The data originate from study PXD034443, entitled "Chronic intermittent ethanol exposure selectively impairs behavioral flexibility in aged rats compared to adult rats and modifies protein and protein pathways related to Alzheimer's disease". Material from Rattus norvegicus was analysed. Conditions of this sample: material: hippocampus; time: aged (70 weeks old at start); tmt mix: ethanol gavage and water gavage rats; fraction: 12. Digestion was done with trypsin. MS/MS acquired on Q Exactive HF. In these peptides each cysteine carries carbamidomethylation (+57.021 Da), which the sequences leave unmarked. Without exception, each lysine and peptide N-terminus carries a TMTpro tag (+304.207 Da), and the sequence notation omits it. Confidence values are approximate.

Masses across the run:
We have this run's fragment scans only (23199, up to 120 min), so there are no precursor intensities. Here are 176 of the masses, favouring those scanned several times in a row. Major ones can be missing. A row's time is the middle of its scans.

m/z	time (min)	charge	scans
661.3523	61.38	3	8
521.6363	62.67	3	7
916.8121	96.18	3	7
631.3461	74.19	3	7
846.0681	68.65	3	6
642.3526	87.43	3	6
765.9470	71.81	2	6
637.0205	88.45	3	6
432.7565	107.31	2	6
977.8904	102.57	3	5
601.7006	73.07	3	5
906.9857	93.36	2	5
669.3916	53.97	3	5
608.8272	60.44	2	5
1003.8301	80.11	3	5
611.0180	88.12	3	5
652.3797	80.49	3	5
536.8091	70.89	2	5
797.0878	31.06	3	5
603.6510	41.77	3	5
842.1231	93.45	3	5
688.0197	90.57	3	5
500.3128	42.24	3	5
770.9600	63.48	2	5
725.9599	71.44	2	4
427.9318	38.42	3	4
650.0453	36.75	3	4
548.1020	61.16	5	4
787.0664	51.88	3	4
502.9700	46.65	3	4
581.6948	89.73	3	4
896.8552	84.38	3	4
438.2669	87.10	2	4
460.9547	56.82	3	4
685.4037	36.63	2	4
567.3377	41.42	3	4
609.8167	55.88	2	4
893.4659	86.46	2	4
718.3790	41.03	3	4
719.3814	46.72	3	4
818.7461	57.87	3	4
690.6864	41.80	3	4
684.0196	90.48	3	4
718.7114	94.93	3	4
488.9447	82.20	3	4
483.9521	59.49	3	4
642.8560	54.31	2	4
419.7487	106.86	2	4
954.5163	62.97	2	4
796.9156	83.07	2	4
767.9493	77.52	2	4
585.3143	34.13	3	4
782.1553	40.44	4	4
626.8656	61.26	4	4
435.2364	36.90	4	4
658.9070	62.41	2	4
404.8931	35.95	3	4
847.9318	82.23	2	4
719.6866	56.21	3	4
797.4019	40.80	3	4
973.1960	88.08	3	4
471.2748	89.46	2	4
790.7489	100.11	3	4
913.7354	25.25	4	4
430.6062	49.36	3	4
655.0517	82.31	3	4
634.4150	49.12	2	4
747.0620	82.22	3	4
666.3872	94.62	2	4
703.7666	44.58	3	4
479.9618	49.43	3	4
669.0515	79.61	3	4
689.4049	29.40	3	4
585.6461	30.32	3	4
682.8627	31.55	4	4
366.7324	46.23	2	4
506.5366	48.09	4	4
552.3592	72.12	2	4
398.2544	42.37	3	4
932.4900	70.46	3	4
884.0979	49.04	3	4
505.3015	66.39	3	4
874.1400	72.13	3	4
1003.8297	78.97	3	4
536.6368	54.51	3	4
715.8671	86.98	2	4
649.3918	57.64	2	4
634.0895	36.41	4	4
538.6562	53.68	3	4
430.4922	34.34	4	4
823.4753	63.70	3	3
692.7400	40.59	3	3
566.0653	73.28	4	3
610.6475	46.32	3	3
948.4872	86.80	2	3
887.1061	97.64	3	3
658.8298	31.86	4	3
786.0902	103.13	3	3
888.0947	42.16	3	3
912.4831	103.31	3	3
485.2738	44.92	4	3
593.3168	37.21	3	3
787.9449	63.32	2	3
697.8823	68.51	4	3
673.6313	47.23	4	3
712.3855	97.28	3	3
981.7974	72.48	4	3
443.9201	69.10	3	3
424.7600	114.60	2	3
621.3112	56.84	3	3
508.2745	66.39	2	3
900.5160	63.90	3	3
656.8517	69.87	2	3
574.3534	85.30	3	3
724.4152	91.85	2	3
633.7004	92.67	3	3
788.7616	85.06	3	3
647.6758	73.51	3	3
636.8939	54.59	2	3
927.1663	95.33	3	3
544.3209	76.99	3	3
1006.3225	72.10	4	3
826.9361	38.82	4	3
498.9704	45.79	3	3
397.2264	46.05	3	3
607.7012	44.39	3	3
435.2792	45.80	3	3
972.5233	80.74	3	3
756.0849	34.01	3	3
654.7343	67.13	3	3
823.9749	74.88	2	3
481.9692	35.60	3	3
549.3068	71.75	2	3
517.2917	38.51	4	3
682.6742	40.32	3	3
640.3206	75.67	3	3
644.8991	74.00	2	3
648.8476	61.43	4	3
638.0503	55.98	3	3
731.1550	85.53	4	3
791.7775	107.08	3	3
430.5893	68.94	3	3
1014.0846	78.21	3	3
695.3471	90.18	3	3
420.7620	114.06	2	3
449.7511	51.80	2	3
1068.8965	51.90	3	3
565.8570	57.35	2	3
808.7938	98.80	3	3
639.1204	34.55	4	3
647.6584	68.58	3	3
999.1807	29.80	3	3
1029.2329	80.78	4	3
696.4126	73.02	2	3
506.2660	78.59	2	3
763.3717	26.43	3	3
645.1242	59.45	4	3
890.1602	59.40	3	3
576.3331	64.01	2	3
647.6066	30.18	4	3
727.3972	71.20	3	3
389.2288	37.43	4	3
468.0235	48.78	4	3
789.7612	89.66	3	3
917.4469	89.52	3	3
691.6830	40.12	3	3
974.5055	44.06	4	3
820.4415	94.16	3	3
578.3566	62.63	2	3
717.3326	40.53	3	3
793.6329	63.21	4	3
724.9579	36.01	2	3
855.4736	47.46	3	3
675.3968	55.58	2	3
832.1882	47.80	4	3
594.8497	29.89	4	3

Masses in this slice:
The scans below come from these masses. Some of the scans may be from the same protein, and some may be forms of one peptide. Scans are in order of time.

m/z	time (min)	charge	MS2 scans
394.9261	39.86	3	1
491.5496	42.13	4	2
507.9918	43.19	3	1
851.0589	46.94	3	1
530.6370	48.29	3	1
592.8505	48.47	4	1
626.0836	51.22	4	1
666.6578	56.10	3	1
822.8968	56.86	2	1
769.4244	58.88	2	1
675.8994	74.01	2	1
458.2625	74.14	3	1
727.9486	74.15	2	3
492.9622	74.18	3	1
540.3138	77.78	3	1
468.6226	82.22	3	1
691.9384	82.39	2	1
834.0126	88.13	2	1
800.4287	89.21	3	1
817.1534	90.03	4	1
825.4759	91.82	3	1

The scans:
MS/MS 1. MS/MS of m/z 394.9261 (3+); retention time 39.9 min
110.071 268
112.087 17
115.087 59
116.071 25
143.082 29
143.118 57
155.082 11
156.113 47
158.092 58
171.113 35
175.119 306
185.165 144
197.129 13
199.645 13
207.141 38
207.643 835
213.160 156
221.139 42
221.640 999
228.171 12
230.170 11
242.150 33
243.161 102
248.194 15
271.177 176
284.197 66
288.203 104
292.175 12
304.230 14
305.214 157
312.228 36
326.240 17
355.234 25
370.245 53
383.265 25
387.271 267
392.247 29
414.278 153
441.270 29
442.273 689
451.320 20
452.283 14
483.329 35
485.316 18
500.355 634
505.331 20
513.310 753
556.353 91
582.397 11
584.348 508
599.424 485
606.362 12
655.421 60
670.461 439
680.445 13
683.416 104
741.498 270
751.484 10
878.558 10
Peptide: HAAVLVLR (prob. 99%)
Source protein: Serine/threonine-protein kinase mTOR (Mtor, P42346)
Fragment annotation:
ion	m/z
imm H	110.071
imm R-NH3	112.087
int. AA-CO	115.087
int. AA	143.082
int. AV-CO	143.118
y1-NH3	158.092
int. AV	171.113
y1	175.119
int. VL-CO	185.165
int. VL	213.160
b1^2+	221.640
int. AAV	242.150
y2-NH3	271.177
int. AVL	284.197
y2	288.203
cleaved tag	305.214
int. VLV	312.228
int. AAVL	355.234
y3-NH3	370.245
int. AVLV	383.265
y3	387.271
a1	414.278
b1	442.273
y4-NH3	483.329
a2	485.316
y4	500.355
b2	513.310
a3	556.353
y5-NH3	582.397
b3	584.348
y5	599.424
a4	655.421
y6	670.461
b4	683.416
y7	741.498

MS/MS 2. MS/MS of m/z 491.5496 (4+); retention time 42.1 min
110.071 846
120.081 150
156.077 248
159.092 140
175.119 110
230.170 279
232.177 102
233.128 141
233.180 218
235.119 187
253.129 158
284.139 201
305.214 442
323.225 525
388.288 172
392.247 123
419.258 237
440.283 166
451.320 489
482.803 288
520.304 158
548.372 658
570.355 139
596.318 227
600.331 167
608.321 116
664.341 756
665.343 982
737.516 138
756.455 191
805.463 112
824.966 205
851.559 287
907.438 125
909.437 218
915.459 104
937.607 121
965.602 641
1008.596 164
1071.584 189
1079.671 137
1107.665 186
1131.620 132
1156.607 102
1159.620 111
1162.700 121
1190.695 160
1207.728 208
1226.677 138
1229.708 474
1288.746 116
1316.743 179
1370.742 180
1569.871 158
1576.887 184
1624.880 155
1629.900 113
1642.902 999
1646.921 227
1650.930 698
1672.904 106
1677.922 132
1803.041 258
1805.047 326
Peptide: KNIQDSVPK with a sodium ion in place of a proton (+21.982 Da) (unlocalised) (prob. 40%)
Source protein: Dynamin-1-like protein (Dnm1l, O35303), if the peptide is right
Fragment annotation:
ion	m/z
cleaved tag	305.214
y1	451.320
y2	548.372
b1	737.516
b2	851.559
y8	1226.677
b5	1229.708
a6	1288.746
b6	1316.743

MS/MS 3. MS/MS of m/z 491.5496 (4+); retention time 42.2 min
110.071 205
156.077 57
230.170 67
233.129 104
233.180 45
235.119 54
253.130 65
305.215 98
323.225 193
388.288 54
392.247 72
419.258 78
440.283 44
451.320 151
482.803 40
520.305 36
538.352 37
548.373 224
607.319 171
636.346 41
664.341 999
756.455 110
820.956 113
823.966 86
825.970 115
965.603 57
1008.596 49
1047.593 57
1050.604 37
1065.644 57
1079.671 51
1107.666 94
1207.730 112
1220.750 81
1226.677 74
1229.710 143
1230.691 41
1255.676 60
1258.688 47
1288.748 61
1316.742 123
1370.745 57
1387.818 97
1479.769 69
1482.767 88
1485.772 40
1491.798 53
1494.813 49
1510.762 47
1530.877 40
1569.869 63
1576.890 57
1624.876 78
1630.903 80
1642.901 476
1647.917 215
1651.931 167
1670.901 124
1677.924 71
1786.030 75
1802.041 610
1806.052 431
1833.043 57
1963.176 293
Peptide: KNIQDSVPK, carrying a sodium ion in place of a proton (+21.982 Da) at an undetermined site (prob. 40%)
Source protein: Dynamin-1-like protein (Dnm1l, O35303), if the peptide is right
Fragment annotation:
ion	m/z
cleaved tag	305.215
y1	451.320
y2	548.373
y8	1226.677
b5	1229.710
a6	1288.748
b6	1316.742
prec	1963.176

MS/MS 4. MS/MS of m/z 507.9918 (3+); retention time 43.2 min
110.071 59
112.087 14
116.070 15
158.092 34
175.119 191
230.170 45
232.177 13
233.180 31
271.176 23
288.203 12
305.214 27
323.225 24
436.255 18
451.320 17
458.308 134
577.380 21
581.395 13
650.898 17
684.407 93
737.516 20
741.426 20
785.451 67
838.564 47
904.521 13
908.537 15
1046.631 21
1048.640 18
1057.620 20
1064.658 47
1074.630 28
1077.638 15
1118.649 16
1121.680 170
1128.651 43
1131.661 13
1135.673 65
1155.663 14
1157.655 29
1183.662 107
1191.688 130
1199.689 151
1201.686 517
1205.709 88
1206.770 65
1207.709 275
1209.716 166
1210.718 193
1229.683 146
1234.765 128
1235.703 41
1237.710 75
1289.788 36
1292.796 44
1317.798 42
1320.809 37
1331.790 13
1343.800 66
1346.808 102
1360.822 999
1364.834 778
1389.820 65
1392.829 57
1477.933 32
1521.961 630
Peptide: KTPEGLLR (prob. 99%)
Source protein: Leucine rich adaptor protein 1 (Lurap1, D4A8G3)
Fragment annotation:
ion	m/z
imm R-NH3	112.087
y1-NH3	158.092
y1	175.119
y2-NH3	271.176
y2	288.203
cleaved tag	305.214
y4	458.308
y6	684.407
b1	737.516
y7	785.451
b2	838.564
b4	1064.658
b5	1121.680
a6	1206.770
b6	1234.765
prec	1521.961

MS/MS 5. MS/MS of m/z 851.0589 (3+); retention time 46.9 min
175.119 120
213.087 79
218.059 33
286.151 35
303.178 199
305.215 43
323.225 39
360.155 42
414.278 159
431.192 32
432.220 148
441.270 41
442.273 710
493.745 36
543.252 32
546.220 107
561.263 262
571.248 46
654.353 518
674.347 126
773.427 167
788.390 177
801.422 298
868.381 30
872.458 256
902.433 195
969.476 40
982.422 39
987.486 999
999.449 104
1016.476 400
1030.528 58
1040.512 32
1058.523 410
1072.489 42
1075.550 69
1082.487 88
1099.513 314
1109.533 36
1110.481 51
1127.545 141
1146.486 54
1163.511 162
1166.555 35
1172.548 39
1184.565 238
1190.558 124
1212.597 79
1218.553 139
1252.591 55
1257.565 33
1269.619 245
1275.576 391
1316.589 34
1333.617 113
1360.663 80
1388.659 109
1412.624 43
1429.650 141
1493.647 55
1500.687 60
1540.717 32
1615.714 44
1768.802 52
Peptide: HPDFADACGLM[+15.9949]NNNIEEQR (prob. 99%)
Source protein: Dynamin-1-like protein (Dnm1l, O35303)
Fragment annotation:
ion	m/z
y1	175.119
int. PD	213.087
int. CG	218.059
y2-NH3	286.151
y2	303.178
cleaved tag	305.215
int. PDF	360.155
a1	414.278
int. PDFA	431.192
y3	432.220
b1	442.273
y4-H2O	543.252
int. PDFAD	546.220
y4	561.263
b3	654.353
y5	674.347
a4	773.427
y6	788.390
b4	801.422
b5	872.458
y7	902.433
b6-H2O	969.476
b6	987.486
y8-NH3	999.449
y8	1016.476
a7	1030.528
b7-H2O	1040.512
b7	1058.523
y9-CH4SO	1099.513
y9-NH3	1146.486
y9	1163.511
a8	1190.558
y10-CH4SO	1212.597
b8	1218.553
b9-H2O	1257.565
y11-CH4SO	1269.619
b9	1275.576
y11-NH3	1316.589
y11	1333.617
a10	1360.663
b10	1388.659
y12-CH4SO	1429.650
y12	1493.647
y13-CH4SO	1500.687
y14-CH4SO	1615.714

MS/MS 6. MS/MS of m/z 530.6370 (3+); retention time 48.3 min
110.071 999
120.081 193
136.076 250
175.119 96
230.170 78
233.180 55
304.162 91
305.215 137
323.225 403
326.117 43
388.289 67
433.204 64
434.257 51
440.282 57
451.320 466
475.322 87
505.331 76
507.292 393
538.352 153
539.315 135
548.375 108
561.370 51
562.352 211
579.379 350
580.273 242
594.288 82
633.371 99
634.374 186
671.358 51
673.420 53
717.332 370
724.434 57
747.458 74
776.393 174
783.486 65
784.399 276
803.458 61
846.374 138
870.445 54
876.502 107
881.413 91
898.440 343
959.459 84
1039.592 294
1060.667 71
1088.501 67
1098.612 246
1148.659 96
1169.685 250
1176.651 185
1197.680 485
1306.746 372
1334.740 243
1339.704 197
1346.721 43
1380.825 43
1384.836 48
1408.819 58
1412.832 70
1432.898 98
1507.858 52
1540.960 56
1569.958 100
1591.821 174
Peptide: MAYNNIQK (prob. 98%)
Source protein: Torsin-1A-interacting protein 1 (Tor1aip1, Q5PQX1)
Fragment annotation:
ion	m/z
imm Y	136.076
cleaved tag	305.215
y1	451.320
b2	507.292
y2-H2O	561.370
y2-NH3	562.352
y2	579.379
b4	784.399
a5	870.445
b5-NH3	881.413
b5	898.440
Probably co-isolated: SIELEHFEER, 3+, precursor 531.61. Ions: y1 175.119, y2 304.162, y3 433.204, b2 505.331, y4 580.273, b3 634.374, y5 717.332, b4 747.458, y6 846.374, b5 876.502, y7 959.459, y8 1088.501

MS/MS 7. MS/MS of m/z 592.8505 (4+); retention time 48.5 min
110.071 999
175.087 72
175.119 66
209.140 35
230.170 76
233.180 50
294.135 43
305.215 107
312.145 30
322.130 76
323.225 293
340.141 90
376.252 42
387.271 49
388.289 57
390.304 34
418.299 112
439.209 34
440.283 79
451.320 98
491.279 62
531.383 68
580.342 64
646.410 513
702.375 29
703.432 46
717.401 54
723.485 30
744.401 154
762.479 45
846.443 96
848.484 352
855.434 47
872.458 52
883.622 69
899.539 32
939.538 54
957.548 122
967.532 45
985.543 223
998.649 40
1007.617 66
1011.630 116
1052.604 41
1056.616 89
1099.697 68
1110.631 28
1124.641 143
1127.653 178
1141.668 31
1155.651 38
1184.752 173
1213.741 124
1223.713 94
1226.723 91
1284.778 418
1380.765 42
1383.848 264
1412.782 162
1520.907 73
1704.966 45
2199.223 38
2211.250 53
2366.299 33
Peptide: ILDW[+15.9949]HVANTDKK (prob. 90%)
Source protein: Transaldolase (Taldo1, Q9EQS0)
Fragment annotation:
ion	m/z
imm H	110.071
cleaved tag	305.215
int. W[+15.9949]H-CO	312.145
int. W[+15.9949]H	340.141
a1	390.304
b1	418.299
int. W[+15.9949]HV	439.209
y1	451.320
b2	531.383
b3	646.410
b4	848.484
y2	883.622
a5	957.548
b5-H2O	967.532
b5	985.543
y3	998.649
y4	1099.697
a7	1127.653
b7	1155.651
y5	1213.741
y6	1284.778
y7	1383.848
y8	1520.907
y9-H2O	1704.966

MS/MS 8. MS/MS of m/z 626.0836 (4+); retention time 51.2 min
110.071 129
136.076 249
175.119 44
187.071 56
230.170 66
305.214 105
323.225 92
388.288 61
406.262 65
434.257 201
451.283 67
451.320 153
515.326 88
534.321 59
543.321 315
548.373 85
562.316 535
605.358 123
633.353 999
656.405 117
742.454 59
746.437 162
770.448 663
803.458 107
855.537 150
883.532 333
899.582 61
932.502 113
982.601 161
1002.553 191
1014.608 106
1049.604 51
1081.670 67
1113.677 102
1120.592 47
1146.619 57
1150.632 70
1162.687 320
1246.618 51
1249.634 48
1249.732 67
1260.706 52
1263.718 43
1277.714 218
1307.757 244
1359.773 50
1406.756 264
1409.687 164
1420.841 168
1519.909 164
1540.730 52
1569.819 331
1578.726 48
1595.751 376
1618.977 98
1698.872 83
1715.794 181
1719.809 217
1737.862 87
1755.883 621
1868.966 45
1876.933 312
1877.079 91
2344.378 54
Peptide: EQAIGEYEDLRAENQK (prob. 99%)
Source protein: Shootin-1 (Shtn1, A0MZ67)
Fragment annotation:
ion	m/z
imm Y	136.076
int. GE	187.071
cleaved tag	305.214
a1	406.262
b1	434.257
y1	451.320
a2	534.321
b2	562.316
a3	605.358
b3	633.353
b4	746.437
b5	803.458
b6	932.502
y6	1049.604
y7	1162.687
y8	1277.714
y9	1406.756
y10	1569.819
y11	1698.872
y12-H2O	1737.862
y12	1755.883
y13	1868.966

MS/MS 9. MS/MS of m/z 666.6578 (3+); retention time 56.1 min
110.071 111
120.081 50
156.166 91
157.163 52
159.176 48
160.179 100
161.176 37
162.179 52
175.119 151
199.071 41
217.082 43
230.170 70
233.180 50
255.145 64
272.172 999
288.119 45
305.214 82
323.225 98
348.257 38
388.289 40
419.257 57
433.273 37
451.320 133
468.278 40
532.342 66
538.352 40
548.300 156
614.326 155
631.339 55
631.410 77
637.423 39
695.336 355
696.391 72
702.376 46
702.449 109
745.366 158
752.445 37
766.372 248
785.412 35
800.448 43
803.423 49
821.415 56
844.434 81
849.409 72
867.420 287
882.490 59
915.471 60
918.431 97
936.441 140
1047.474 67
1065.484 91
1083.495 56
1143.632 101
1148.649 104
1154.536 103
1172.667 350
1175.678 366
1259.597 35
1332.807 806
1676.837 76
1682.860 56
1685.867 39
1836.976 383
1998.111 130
Peptide: NEM[+15.9949]ATSEAVMGLGDPR (prob. 99%)
Source protein: Gamma-aminobutyric acid receptor subunit beta-2 (Gabrb2, P63138)
Fragment annotation:
ion	m/z
y1	175.119
int. SE-H2O	199.071
int. SE	217.082
y2-NH3	255.145
y2	272.172
int. SEA	288.119
cleaved tag	305.214
b1	419.257
b2	548.300
y6	614.326
b3-CH4SO	631.339
b3	695.336
b4-CH4SO	702.376
y7	745.366
b4	766.372
b5-CH4SO	803.423
y8	844.434
b5-H2O	849.409
b5	867.420
y9	915.471
b6-H2O	936.441
b7-H2O	1065.484
b7	1083.495
b8	1154.536

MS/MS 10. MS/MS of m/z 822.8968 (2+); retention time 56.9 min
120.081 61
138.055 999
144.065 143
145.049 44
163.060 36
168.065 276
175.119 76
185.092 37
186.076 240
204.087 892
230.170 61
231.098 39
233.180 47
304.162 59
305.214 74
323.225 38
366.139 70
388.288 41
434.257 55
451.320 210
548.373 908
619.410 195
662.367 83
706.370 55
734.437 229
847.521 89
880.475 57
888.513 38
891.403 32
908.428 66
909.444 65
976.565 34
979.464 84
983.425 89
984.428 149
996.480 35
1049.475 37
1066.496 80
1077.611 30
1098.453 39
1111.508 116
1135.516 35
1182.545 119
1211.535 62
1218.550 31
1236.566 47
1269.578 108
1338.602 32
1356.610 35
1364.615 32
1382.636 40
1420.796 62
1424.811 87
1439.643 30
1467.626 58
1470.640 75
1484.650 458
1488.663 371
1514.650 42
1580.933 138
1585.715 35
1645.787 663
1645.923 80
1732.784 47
Peptide: ELDFAACTEER (prob. 90%)
Source protein: Syntabulin (Sybu, A0A8I6A508)
Fragment annotation:
ion	m/z
imm F	120.081
y1	175.119
y2	304.162
cleaved tag	305.214
b1	434.257
b3	662.367
b5	880.475
y8	983.425
y9	1098.453
y10	1211.535

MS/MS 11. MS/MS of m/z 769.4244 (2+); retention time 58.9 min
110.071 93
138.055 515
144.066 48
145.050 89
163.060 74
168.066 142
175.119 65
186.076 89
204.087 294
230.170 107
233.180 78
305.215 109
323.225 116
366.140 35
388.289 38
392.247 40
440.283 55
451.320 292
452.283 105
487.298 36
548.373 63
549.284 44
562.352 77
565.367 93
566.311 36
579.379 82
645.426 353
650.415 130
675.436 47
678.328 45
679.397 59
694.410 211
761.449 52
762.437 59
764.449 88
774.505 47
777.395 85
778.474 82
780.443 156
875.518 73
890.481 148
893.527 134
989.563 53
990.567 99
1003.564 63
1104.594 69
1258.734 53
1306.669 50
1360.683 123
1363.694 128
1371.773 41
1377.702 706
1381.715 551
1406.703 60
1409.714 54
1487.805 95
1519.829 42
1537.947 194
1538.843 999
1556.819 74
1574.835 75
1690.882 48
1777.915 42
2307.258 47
Peptide: EDEVLLVSSSR (prob. 90%)
Source protein: Diphosphoinositol polyphosphate phosphohydrolase 3-alpha (Nudt11, D3ZYH3)
Fragment annotation:
ion	m/z
y1	175.119
cleaved tag	305.215
b2	549.284
b3	678.328
y7	761.449
b4	777.395
b5	890.481
y9	989.563
b6	1003.564
y10	1104.594

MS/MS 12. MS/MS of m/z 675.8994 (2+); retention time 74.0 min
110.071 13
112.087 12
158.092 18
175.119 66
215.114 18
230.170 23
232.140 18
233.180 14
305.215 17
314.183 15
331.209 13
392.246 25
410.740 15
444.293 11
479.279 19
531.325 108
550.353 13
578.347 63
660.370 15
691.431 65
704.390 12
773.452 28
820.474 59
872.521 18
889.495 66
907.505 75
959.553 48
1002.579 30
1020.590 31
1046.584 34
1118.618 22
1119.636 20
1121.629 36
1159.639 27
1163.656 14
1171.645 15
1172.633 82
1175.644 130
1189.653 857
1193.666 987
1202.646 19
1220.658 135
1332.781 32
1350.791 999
Peptide: SSVLESLVGR (prob. 99%)
Source protein: Dynamin-1-like protein (Dnm1l, O35303)
Fragment annotation:
ion	m/z
imm R-NH3	112.087
y1-NH3	158.092
y1	175.119
y2-NH3	215.114
y2	232.140
cleaved tag	305.215
y3-NH3	314.183
y3	331.209
b1	392.246
y4	444.293
b2	479.279
y5	531.325
a3	550.353
b3	578.347
y6	660.370
b4	691.431
y7	773.452
b5	820.474
y8	872.521
b6-H2O	889.495
b6	907.505
y9	959.553
b7-H2O	1002.579
b7	1020.590
prec	1350.791

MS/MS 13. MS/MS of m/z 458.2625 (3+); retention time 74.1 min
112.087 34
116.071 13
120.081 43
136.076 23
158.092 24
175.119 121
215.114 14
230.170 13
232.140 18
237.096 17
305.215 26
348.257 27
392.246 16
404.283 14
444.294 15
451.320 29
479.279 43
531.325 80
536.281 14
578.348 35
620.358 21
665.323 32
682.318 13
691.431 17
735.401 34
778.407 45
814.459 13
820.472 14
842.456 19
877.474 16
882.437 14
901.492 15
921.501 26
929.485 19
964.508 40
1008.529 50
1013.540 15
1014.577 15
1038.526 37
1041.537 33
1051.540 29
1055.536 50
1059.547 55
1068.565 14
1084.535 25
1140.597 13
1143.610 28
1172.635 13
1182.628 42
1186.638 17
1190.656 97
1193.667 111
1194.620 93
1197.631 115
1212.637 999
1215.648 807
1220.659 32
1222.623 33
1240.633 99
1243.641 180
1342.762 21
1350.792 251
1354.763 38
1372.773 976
Peptide: SSVLESLVGR with a sodium ion in place of a proton (+21.982 Da); the site is not settled (prob. 40%)
Source protein: Dynamin-1-like protein (Dnm1l, O35303), if the peptide is right
Fragment annotation:
ion	m/z
imm R-NH3	112.087
y1-NH3	158.092
y1	175.119
y2-NH3	215.114
y2	232.140
cleaved tag	305.215
b1	392.246
y4	444.294
b2	479.279
y5	531.325
b3	578.348
y6-NH3	665.323
b4	691.431
y7-NH3	778.407
a5	814.459
b5	842.456
y8-NH3	877.474
a6	901.492
b6	929.485
y9-NH3	964.508
prec	1372.773

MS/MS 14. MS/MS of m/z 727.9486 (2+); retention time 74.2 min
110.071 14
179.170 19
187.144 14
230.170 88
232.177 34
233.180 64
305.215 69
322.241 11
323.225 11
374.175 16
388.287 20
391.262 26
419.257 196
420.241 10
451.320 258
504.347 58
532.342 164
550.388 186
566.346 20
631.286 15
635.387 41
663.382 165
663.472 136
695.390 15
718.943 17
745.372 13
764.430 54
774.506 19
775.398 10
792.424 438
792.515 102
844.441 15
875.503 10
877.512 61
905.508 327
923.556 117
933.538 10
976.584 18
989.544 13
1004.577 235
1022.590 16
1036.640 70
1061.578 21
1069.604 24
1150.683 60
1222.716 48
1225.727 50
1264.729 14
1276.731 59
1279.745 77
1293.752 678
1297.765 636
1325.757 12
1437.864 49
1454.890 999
Peptide: NLMEIVK (prob. 99%)
Source protein: AP-3 complex subunit delta-1 (Ap3d1, F7F0K5)
Fragment annotation:
ion	m/z
cleaved tag	305.215
int. LME	374.175
a1	391.262
b1	419.257
y1	451.320
a2	504.347
b2	532.342
y2	550.388
a3	635.387
b3	663.382
y3	663.472
prec-H2O^2+	718.943
a4	764.430
y4-H2O	774.506
b4-NH3	775.398
b4	792.424
y4	792.515
a5	877.512
b5	905.508
y5	923.556
a6	976.584
b6	1004.577
y6	1036.640
prec	1454.890

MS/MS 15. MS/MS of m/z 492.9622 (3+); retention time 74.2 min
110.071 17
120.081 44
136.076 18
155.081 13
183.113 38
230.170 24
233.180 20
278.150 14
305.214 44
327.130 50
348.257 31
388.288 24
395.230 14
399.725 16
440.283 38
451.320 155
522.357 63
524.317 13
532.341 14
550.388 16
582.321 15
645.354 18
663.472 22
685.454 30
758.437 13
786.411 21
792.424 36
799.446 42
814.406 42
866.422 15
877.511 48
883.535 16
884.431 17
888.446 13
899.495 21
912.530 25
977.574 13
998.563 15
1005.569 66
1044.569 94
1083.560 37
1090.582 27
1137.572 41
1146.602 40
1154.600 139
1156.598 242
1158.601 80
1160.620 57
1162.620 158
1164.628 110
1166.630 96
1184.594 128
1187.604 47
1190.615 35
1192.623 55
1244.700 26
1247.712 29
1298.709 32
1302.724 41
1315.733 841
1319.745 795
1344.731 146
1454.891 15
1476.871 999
Peptide: NLMEIVK + a sodium ion in place of a proton (+21.982 Da) (site open) (prob. 40%)
Source protein: AP-3 complex subunit delta-1 (Ap3d1, F7F0K5), if the peptide is right
Fragment annotation:
ion	m/z
cleaved tag	305.214
y1	451.320
b2	532.341
y2	550.388
y3	663.472
a4	786.411
b4	814.406
prec	1476.871

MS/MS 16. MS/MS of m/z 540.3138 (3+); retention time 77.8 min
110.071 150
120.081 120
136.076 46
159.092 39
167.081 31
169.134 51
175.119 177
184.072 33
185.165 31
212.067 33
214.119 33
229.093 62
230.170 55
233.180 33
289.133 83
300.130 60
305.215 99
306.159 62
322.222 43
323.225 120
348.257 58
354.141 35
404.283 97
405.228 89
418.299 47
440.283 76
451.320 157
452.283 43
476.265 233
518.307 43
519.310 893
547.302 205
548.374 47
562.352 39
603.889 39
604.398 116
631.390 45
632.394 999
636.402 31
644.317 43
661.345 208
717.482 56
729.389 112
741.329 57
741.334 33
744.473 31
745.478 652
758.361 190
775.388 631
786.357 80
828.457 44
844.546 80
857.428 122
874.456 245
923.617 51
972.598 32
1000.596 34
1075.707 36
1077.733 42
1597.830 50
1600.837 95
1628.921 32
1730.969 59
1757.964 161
Peptide: VDILVNNAAVMR (prob. 99%)
Source protein: Retinol dehydrogenase 13 (Rdh13, A0ABK0LU16)
Fragment annotation:
ion	m/z
y1	175.119
int. VN	214.119
int. NN	229.093
y2-NH3	289.133
int. NNA	300.130
cleaved tag	305.215
y2	306.159
b1	404.283
y3	405.228
y4	476.265
b2	519.310
y5	547.302
a3	604.398
b3	632.394
y6-NH3	644.317
y6	661.345
a4	717.482
b4	745.478
y7-NH3	758.361
y7	775.388
b5	844.546
y8-NH3	857.428
y8	874.456

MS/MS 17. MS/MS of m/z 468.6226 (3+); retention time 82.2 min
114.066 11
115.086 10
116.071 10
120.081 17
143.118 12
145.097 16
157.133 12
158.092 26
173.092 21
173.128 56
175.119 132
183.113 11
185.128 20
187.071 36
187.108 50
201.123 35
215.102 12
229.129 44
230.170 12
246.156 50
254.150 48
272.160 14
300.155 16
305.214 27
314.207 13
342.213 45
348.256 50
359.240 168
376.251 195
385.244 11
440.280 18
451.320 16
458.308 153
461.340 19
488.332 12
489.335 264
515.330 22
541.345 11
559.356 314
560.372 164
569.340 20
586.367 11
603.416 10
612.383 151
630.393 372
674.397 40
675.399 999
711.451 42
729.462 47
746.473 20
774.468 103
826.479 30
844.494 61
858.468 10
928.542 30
Peptide: ALADVATVLAR (prob. 99%)
Source protein: Nicastrin (Ncstn, Q8CGU6)
Fragment annotation:
ion	m/z
int. AT-CO	145.097
int. LA-CO	157.133
y1-NH3	158.092
int. AT	173.092
int. TV-CO	173.128
y1	175.119
int. TV-H2O	183.113
int. LA	185.128
int. AD	187.071
int. DV-CO	187.108
int. TV	201.123
int. DV	215.102
y2-NH3	229.129
y2	246.156
int. VAT-H2O	254.150
int. VAT	272.160
int. LAD	300.155
cleaved tag	305.214
int. TVL	314.207
y3-NH3	342.213
a1	348.256
y3	359.240
b1	376.251
int. ATVL	385.244
y4	458.308
a2	461.340
b2	489.335
y5-H2O	541.345
y5	559.356
b3	560.372
y6-H2O	612.383
y6	630.393
b4	675.399
y7-H2O	711.451
y7	729.462
a5	746.473
b5	774.468
y8-H2O	826.479
y8	844.494
b7-H2O	928.542

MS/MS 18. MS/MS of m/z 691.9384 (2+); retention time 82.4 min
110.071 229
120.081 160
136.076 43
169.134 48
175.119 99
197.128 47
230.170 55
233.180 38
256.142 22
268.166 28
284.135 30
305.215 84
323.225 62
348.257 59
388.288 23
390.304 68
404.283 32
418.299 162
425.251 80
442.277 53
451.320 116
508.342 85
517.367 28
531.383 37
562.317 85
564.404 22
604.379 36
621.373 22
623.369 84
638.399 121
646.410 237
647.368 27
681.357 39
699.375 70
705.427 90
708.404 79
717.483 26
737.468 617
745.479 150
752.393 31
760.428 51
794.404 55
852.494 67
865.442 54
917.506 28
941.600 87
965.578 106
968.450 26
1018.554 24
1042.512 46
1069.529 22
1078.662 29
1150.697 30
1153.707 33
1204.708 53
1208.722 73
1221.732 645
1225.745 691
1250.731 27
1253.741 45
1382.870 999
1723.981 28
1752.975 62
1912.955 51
Peptide: LLDVPVPVAR (prob. 99%)
Source protein: Dynamin-1-like protein (Dnm1l, O35303)
Fragment annotation:
ion	m/z
y1	175.119
int. PVA	268.166
cleaved tag	305.215
a1	390.304
b1	418.299
y4-NH3	425.251
y4	442.277
b2	531.383
y6-NH3	621.373
y6	638.399
b3	646.410
a4	717.483
y7	737.468
b4	745.479
y8	852.494
b6	941.600
y9	965.578
prec	1382.870

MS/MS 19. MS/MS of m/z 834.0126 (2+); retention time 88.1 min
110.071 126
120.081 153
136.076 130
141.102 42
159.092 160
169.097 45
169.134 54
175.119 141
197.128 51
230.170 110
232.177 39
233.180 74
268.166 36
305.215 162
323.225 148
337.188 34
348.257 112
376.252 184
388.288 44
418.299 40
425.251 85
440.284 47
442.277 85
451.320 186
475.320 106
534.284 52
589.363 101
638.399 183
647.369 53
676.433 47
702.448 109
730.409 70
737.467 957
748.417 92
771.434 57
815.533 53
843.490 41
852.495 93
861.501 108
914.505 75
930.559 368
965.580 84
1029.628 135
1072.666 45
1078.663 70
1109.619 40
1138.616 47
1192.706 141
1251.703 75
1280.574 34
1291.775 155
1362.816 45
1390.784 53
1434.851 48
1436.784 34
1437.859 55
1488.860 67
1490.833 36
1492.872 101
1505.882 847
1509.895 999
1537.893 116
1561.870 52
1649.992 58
Relative to scan 18, this peptide measures about 284.15 Da heavier. Shared peaks include scan 18's y1, y4, y6, y7, y8 and y9. Shifted by that mass: scan 18's b1 to 702.448 (b4 here), b2 to 815.533 (b5 here), b3 to 930.559 (b6 here), b4 to 1029.628 (b7 here).
Peptide: AVNLLDVPVPVAR (prob. 99%)
Source protein: Dynamin-1-like protein (Dnm1l, O35303)
Fragment annotation:
ion	m/z
y1	175.119
int. PVA	268.166
cleaved tag	305.215
a1	348.257
b1	376.252
y4-NH3	425.251
int. VNLL	440.284
y4	442.277
b2	475.320
b3	589.363
y6	638.399
b4	702.448
y7	737.467
b5	815.533
y8	852.495
b6	930.559
y9	965.580
b7	1029.628
y10	1078.663
y11	1192.706
y12	1291.775

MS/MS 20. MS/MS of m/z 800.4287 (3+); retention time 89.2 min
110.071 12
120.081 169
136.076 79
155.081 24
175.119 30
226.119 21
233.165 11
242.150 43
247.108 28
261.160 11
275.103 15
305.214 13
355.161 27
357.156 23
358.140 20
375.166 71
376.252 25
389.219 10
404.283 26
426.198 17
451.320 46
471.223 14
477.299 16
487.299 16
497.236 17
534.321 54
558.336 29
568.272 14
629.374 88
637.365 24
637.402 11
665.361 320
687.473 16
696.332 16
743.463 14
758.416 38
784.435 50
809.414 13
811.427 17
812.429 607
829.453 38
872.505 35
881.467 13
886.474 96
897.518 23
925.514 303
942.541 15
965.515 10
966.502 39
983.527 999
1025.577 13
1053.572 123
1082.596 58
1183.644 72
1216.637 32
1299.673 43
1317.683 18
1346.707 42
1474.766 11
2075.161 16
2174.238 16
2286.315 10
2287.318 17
Peptide: ATGMFLQYTVPGAEAAAQLR (prob. 99%)
Source protein: Zinc finger FYVE domain-containing protein 21 (Zfyve21, D3ZVP7)
Fragment annotation:
ion	m/z
imm F	120.081
imm Y	136.076
int. PG	155.081
y1	175.119
int. PGA	226.119
int. FL-CO	233.165
int. LQ	242.150
int. FL	261.160
cleaved tag	305.214
int. PGAE	355.161
b1	376.252
int. FLQ	389.219
int. PGAEA	426.198
b2	477.299
y4	487.299
int. PGAEAA	497.236
b3	534.321
y5	558.336
y6	629.374
a4	637.365
b4	665.361
y7	758.416
a5	784.435
b5	812.429
y8	829.453
y9	886.474
a6	897.518
b6	925.514
y10-H2O	965.515
y10-NH3	966.502
y10	983.527
a7	1025.577
b7	1053.572
y11	1082.596
y12	1183.644
b8	1216.637
b9-H2O	1299.673
b9	1317.683
y13	1346.707
y14	1474.766

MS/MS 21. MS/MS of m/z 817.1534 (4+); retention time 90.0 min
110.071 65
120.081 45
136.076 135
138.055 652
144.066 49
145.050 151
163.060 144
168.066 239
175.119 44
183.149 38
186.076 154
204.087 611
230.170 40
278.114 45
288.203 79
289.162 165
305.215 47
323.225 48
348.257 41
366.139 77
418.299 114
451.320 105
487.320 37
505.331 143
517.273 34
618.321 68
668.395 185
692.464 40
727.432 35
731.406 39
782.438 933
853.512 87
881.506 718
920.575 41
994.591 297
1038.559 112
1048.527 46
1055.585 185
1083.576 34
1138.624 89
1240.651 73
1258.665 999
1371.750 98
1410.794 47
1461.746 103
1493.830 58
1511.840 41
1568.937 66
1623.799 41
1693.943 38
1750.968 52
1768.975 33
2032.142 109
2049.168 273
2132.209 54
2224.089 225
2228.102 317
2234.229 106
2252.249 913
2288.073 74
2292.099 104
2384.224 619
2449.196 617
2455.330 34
Peptide: LSYNVIPLN[+1216.4229]LTLDNR (prob. 90%)
Source protein: Gamma-aminobutyric acid receptor subunit beta-2 (Gabrb2, P63138)
Fragment annotation:
ion	m/z
imm Y	136.076
ox HexNAc fragment	138.055
ox HexNAc fragment	144.066
ox HexNAc-2H2O	168.066
y1	175.119
ox HexNAc-H2O	186.076
ox HexNAc	204.087
int. YN	278.114
y2	289.162
cleaved tag	305.215
ox HexHexNAc	366.139
b1	418.299
b2-H2O	487.320
b2	505.331
y4	517.273
y5	618.321
b3	668.395
y6	731.406
b4	782.438
a5	853.512
b5	881.506
b6	994.591
y9-NH3	1038.559
y9	1055.585
Y0	2049.168
Y1	2252.249
Y2	2455.330

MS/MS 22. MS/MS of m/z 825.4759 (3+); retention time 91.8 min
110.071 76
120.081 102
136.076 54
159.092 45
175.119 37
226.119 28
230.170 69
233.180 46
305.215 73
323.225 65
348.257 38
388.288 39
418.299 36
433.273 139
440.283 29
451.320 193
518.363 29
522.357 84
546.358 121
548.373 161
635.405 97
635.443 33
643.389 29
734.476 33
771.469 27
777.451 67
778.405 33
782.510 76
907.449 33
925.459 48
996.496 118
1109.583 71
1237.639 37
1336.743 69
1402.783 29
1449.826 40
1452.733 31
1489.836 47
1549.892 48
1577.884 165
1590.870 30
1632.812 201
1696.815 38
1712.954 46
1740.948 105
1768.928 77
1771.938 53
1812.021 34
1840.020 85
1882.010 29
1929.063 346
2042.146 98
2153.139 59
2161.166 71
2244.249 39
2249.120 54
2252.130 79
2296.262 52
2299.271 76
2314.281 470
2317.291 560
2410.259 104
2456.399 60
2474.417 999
Peptide: QLPQLTSLELQYVSPK plus a sodium ion in place of a proton (+21.982 Da), site not determined (prob. 90%)
Source protein: Serine/threonine-protein kinase mTOR (Mtor, P42346)
Fragment annotation:
ion	m/z
imm Y	136.076
cleaved tag	305.215
b1	433.273
y1	451.320
a2	518.363
b2	546.358
y2	548.373
y3	635.405
y4	734.476
b4	771.469
b9	1336.743
y9	1402.783
b10	1449.826
a11	1549.892
b11	1577.884
y11	1590.870
a12	1712.954
b12	1740.948
a13	1812.021
b13	1840.020
y14	1929.063
y15	2042.146
prec	2474.417

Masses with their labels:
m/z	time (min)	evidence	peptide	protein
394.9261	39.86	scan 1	HAAVLVLR	Mtor
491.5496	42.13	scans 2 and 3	KNIQDSVPK with a sodium ion in place of a proton (+21.982 Da); the site is not settled (only a guess)	Dnm1l, if the peptide is right
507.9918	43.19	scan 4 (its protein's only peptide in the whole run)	KTPEGLLR	Lurap1 (rests on one peptide)
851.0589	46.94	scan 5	HPDFADACGLM[+15.9949]NNNIEEQR	Dnm1l
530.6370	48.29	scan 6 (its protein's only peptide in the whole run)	MAYNNIQK	Tor1aip1 (rests on one peptide)
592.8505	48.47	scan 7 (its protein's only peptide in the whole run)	ILDW[+15.9949]HVANTDKK	Taldo1 (rests on one peptide)
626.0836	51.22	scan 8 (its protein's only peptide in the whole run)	EQAIGEYEDLRAENQK	Shtn1 (rests on one peptide)
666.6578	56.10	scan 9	NEM[+15.9949]ATSEAVMGLGDPR	Gabrb2
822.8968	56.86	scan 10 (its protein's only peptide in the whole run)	ELDFAACTEER	Sybu (rests on one peptide)
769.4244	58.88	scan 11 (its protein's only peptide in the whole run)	EDEVLLVSSSR	Nudt11 (rests on one peptide)
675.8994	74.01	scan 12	SSVLESLVGR	Dnm1l
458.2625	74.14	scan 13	SSVLESLVGR + a sodium ion in place of a proton (+21.982 Da) (site open) (only a guess)	Dnm1l, if the peptide is right
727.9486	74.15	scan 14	NLMEIVK	Ap3d1
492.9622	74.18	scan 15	NLMEIVK with a sodium ion in place of a proton (+21.982 Da); the site is not settled (only a guess)	Ap3d1, if the peptide is right
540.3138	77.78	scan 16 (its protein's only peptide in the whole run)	VDILVNNAAVMR	Rdh13 (rests on one peptide)
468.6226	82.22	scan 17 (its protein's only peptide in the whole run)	ALADVATVLAR	Ncstn (rests on one peptide)
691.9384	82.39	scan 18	LLDVPVPVAR	Dnm1l
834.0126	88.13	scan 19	AVNLLDVPVPVAR	Dnm1l
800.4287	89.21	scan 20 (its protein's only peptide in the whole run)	ATGMFLQYTVPGAEAAAQLR	Zfyve21 (rests on one peptide)
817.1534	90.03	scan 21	LSYNVIPLN[+1216.4229]LTLDNR	Gabrb2
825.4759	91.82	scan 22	QLPQLTSLELQYVSPK with a sodium ion in place of a proton (+21.982 Da) (unlocalised)	Mtor

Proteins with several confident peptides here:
- Scans 1 and 22: 2 peptides of Serine/threonine-protein kinase mTOR (Mtor, P42346). These scans cover residues 166-173 and 2114-2129 of its 2549 residues.
- Scans 5, 12, 18 and 19: 4 peptides of Dynamin-1-like protein (Dnm1l, O35303). These scans cover residues 39-48, 511-529 and 641-653 of its 755 residues. Scans 2, 3 and 13 may belong here too.
- Scans 9 and 21: 2 peptides of Gamma-aminobutyric acid receptor subunit beta-2 (Gabrb2, P63138). These scans cover residues 96-110 and 375-390 of its 474 residues.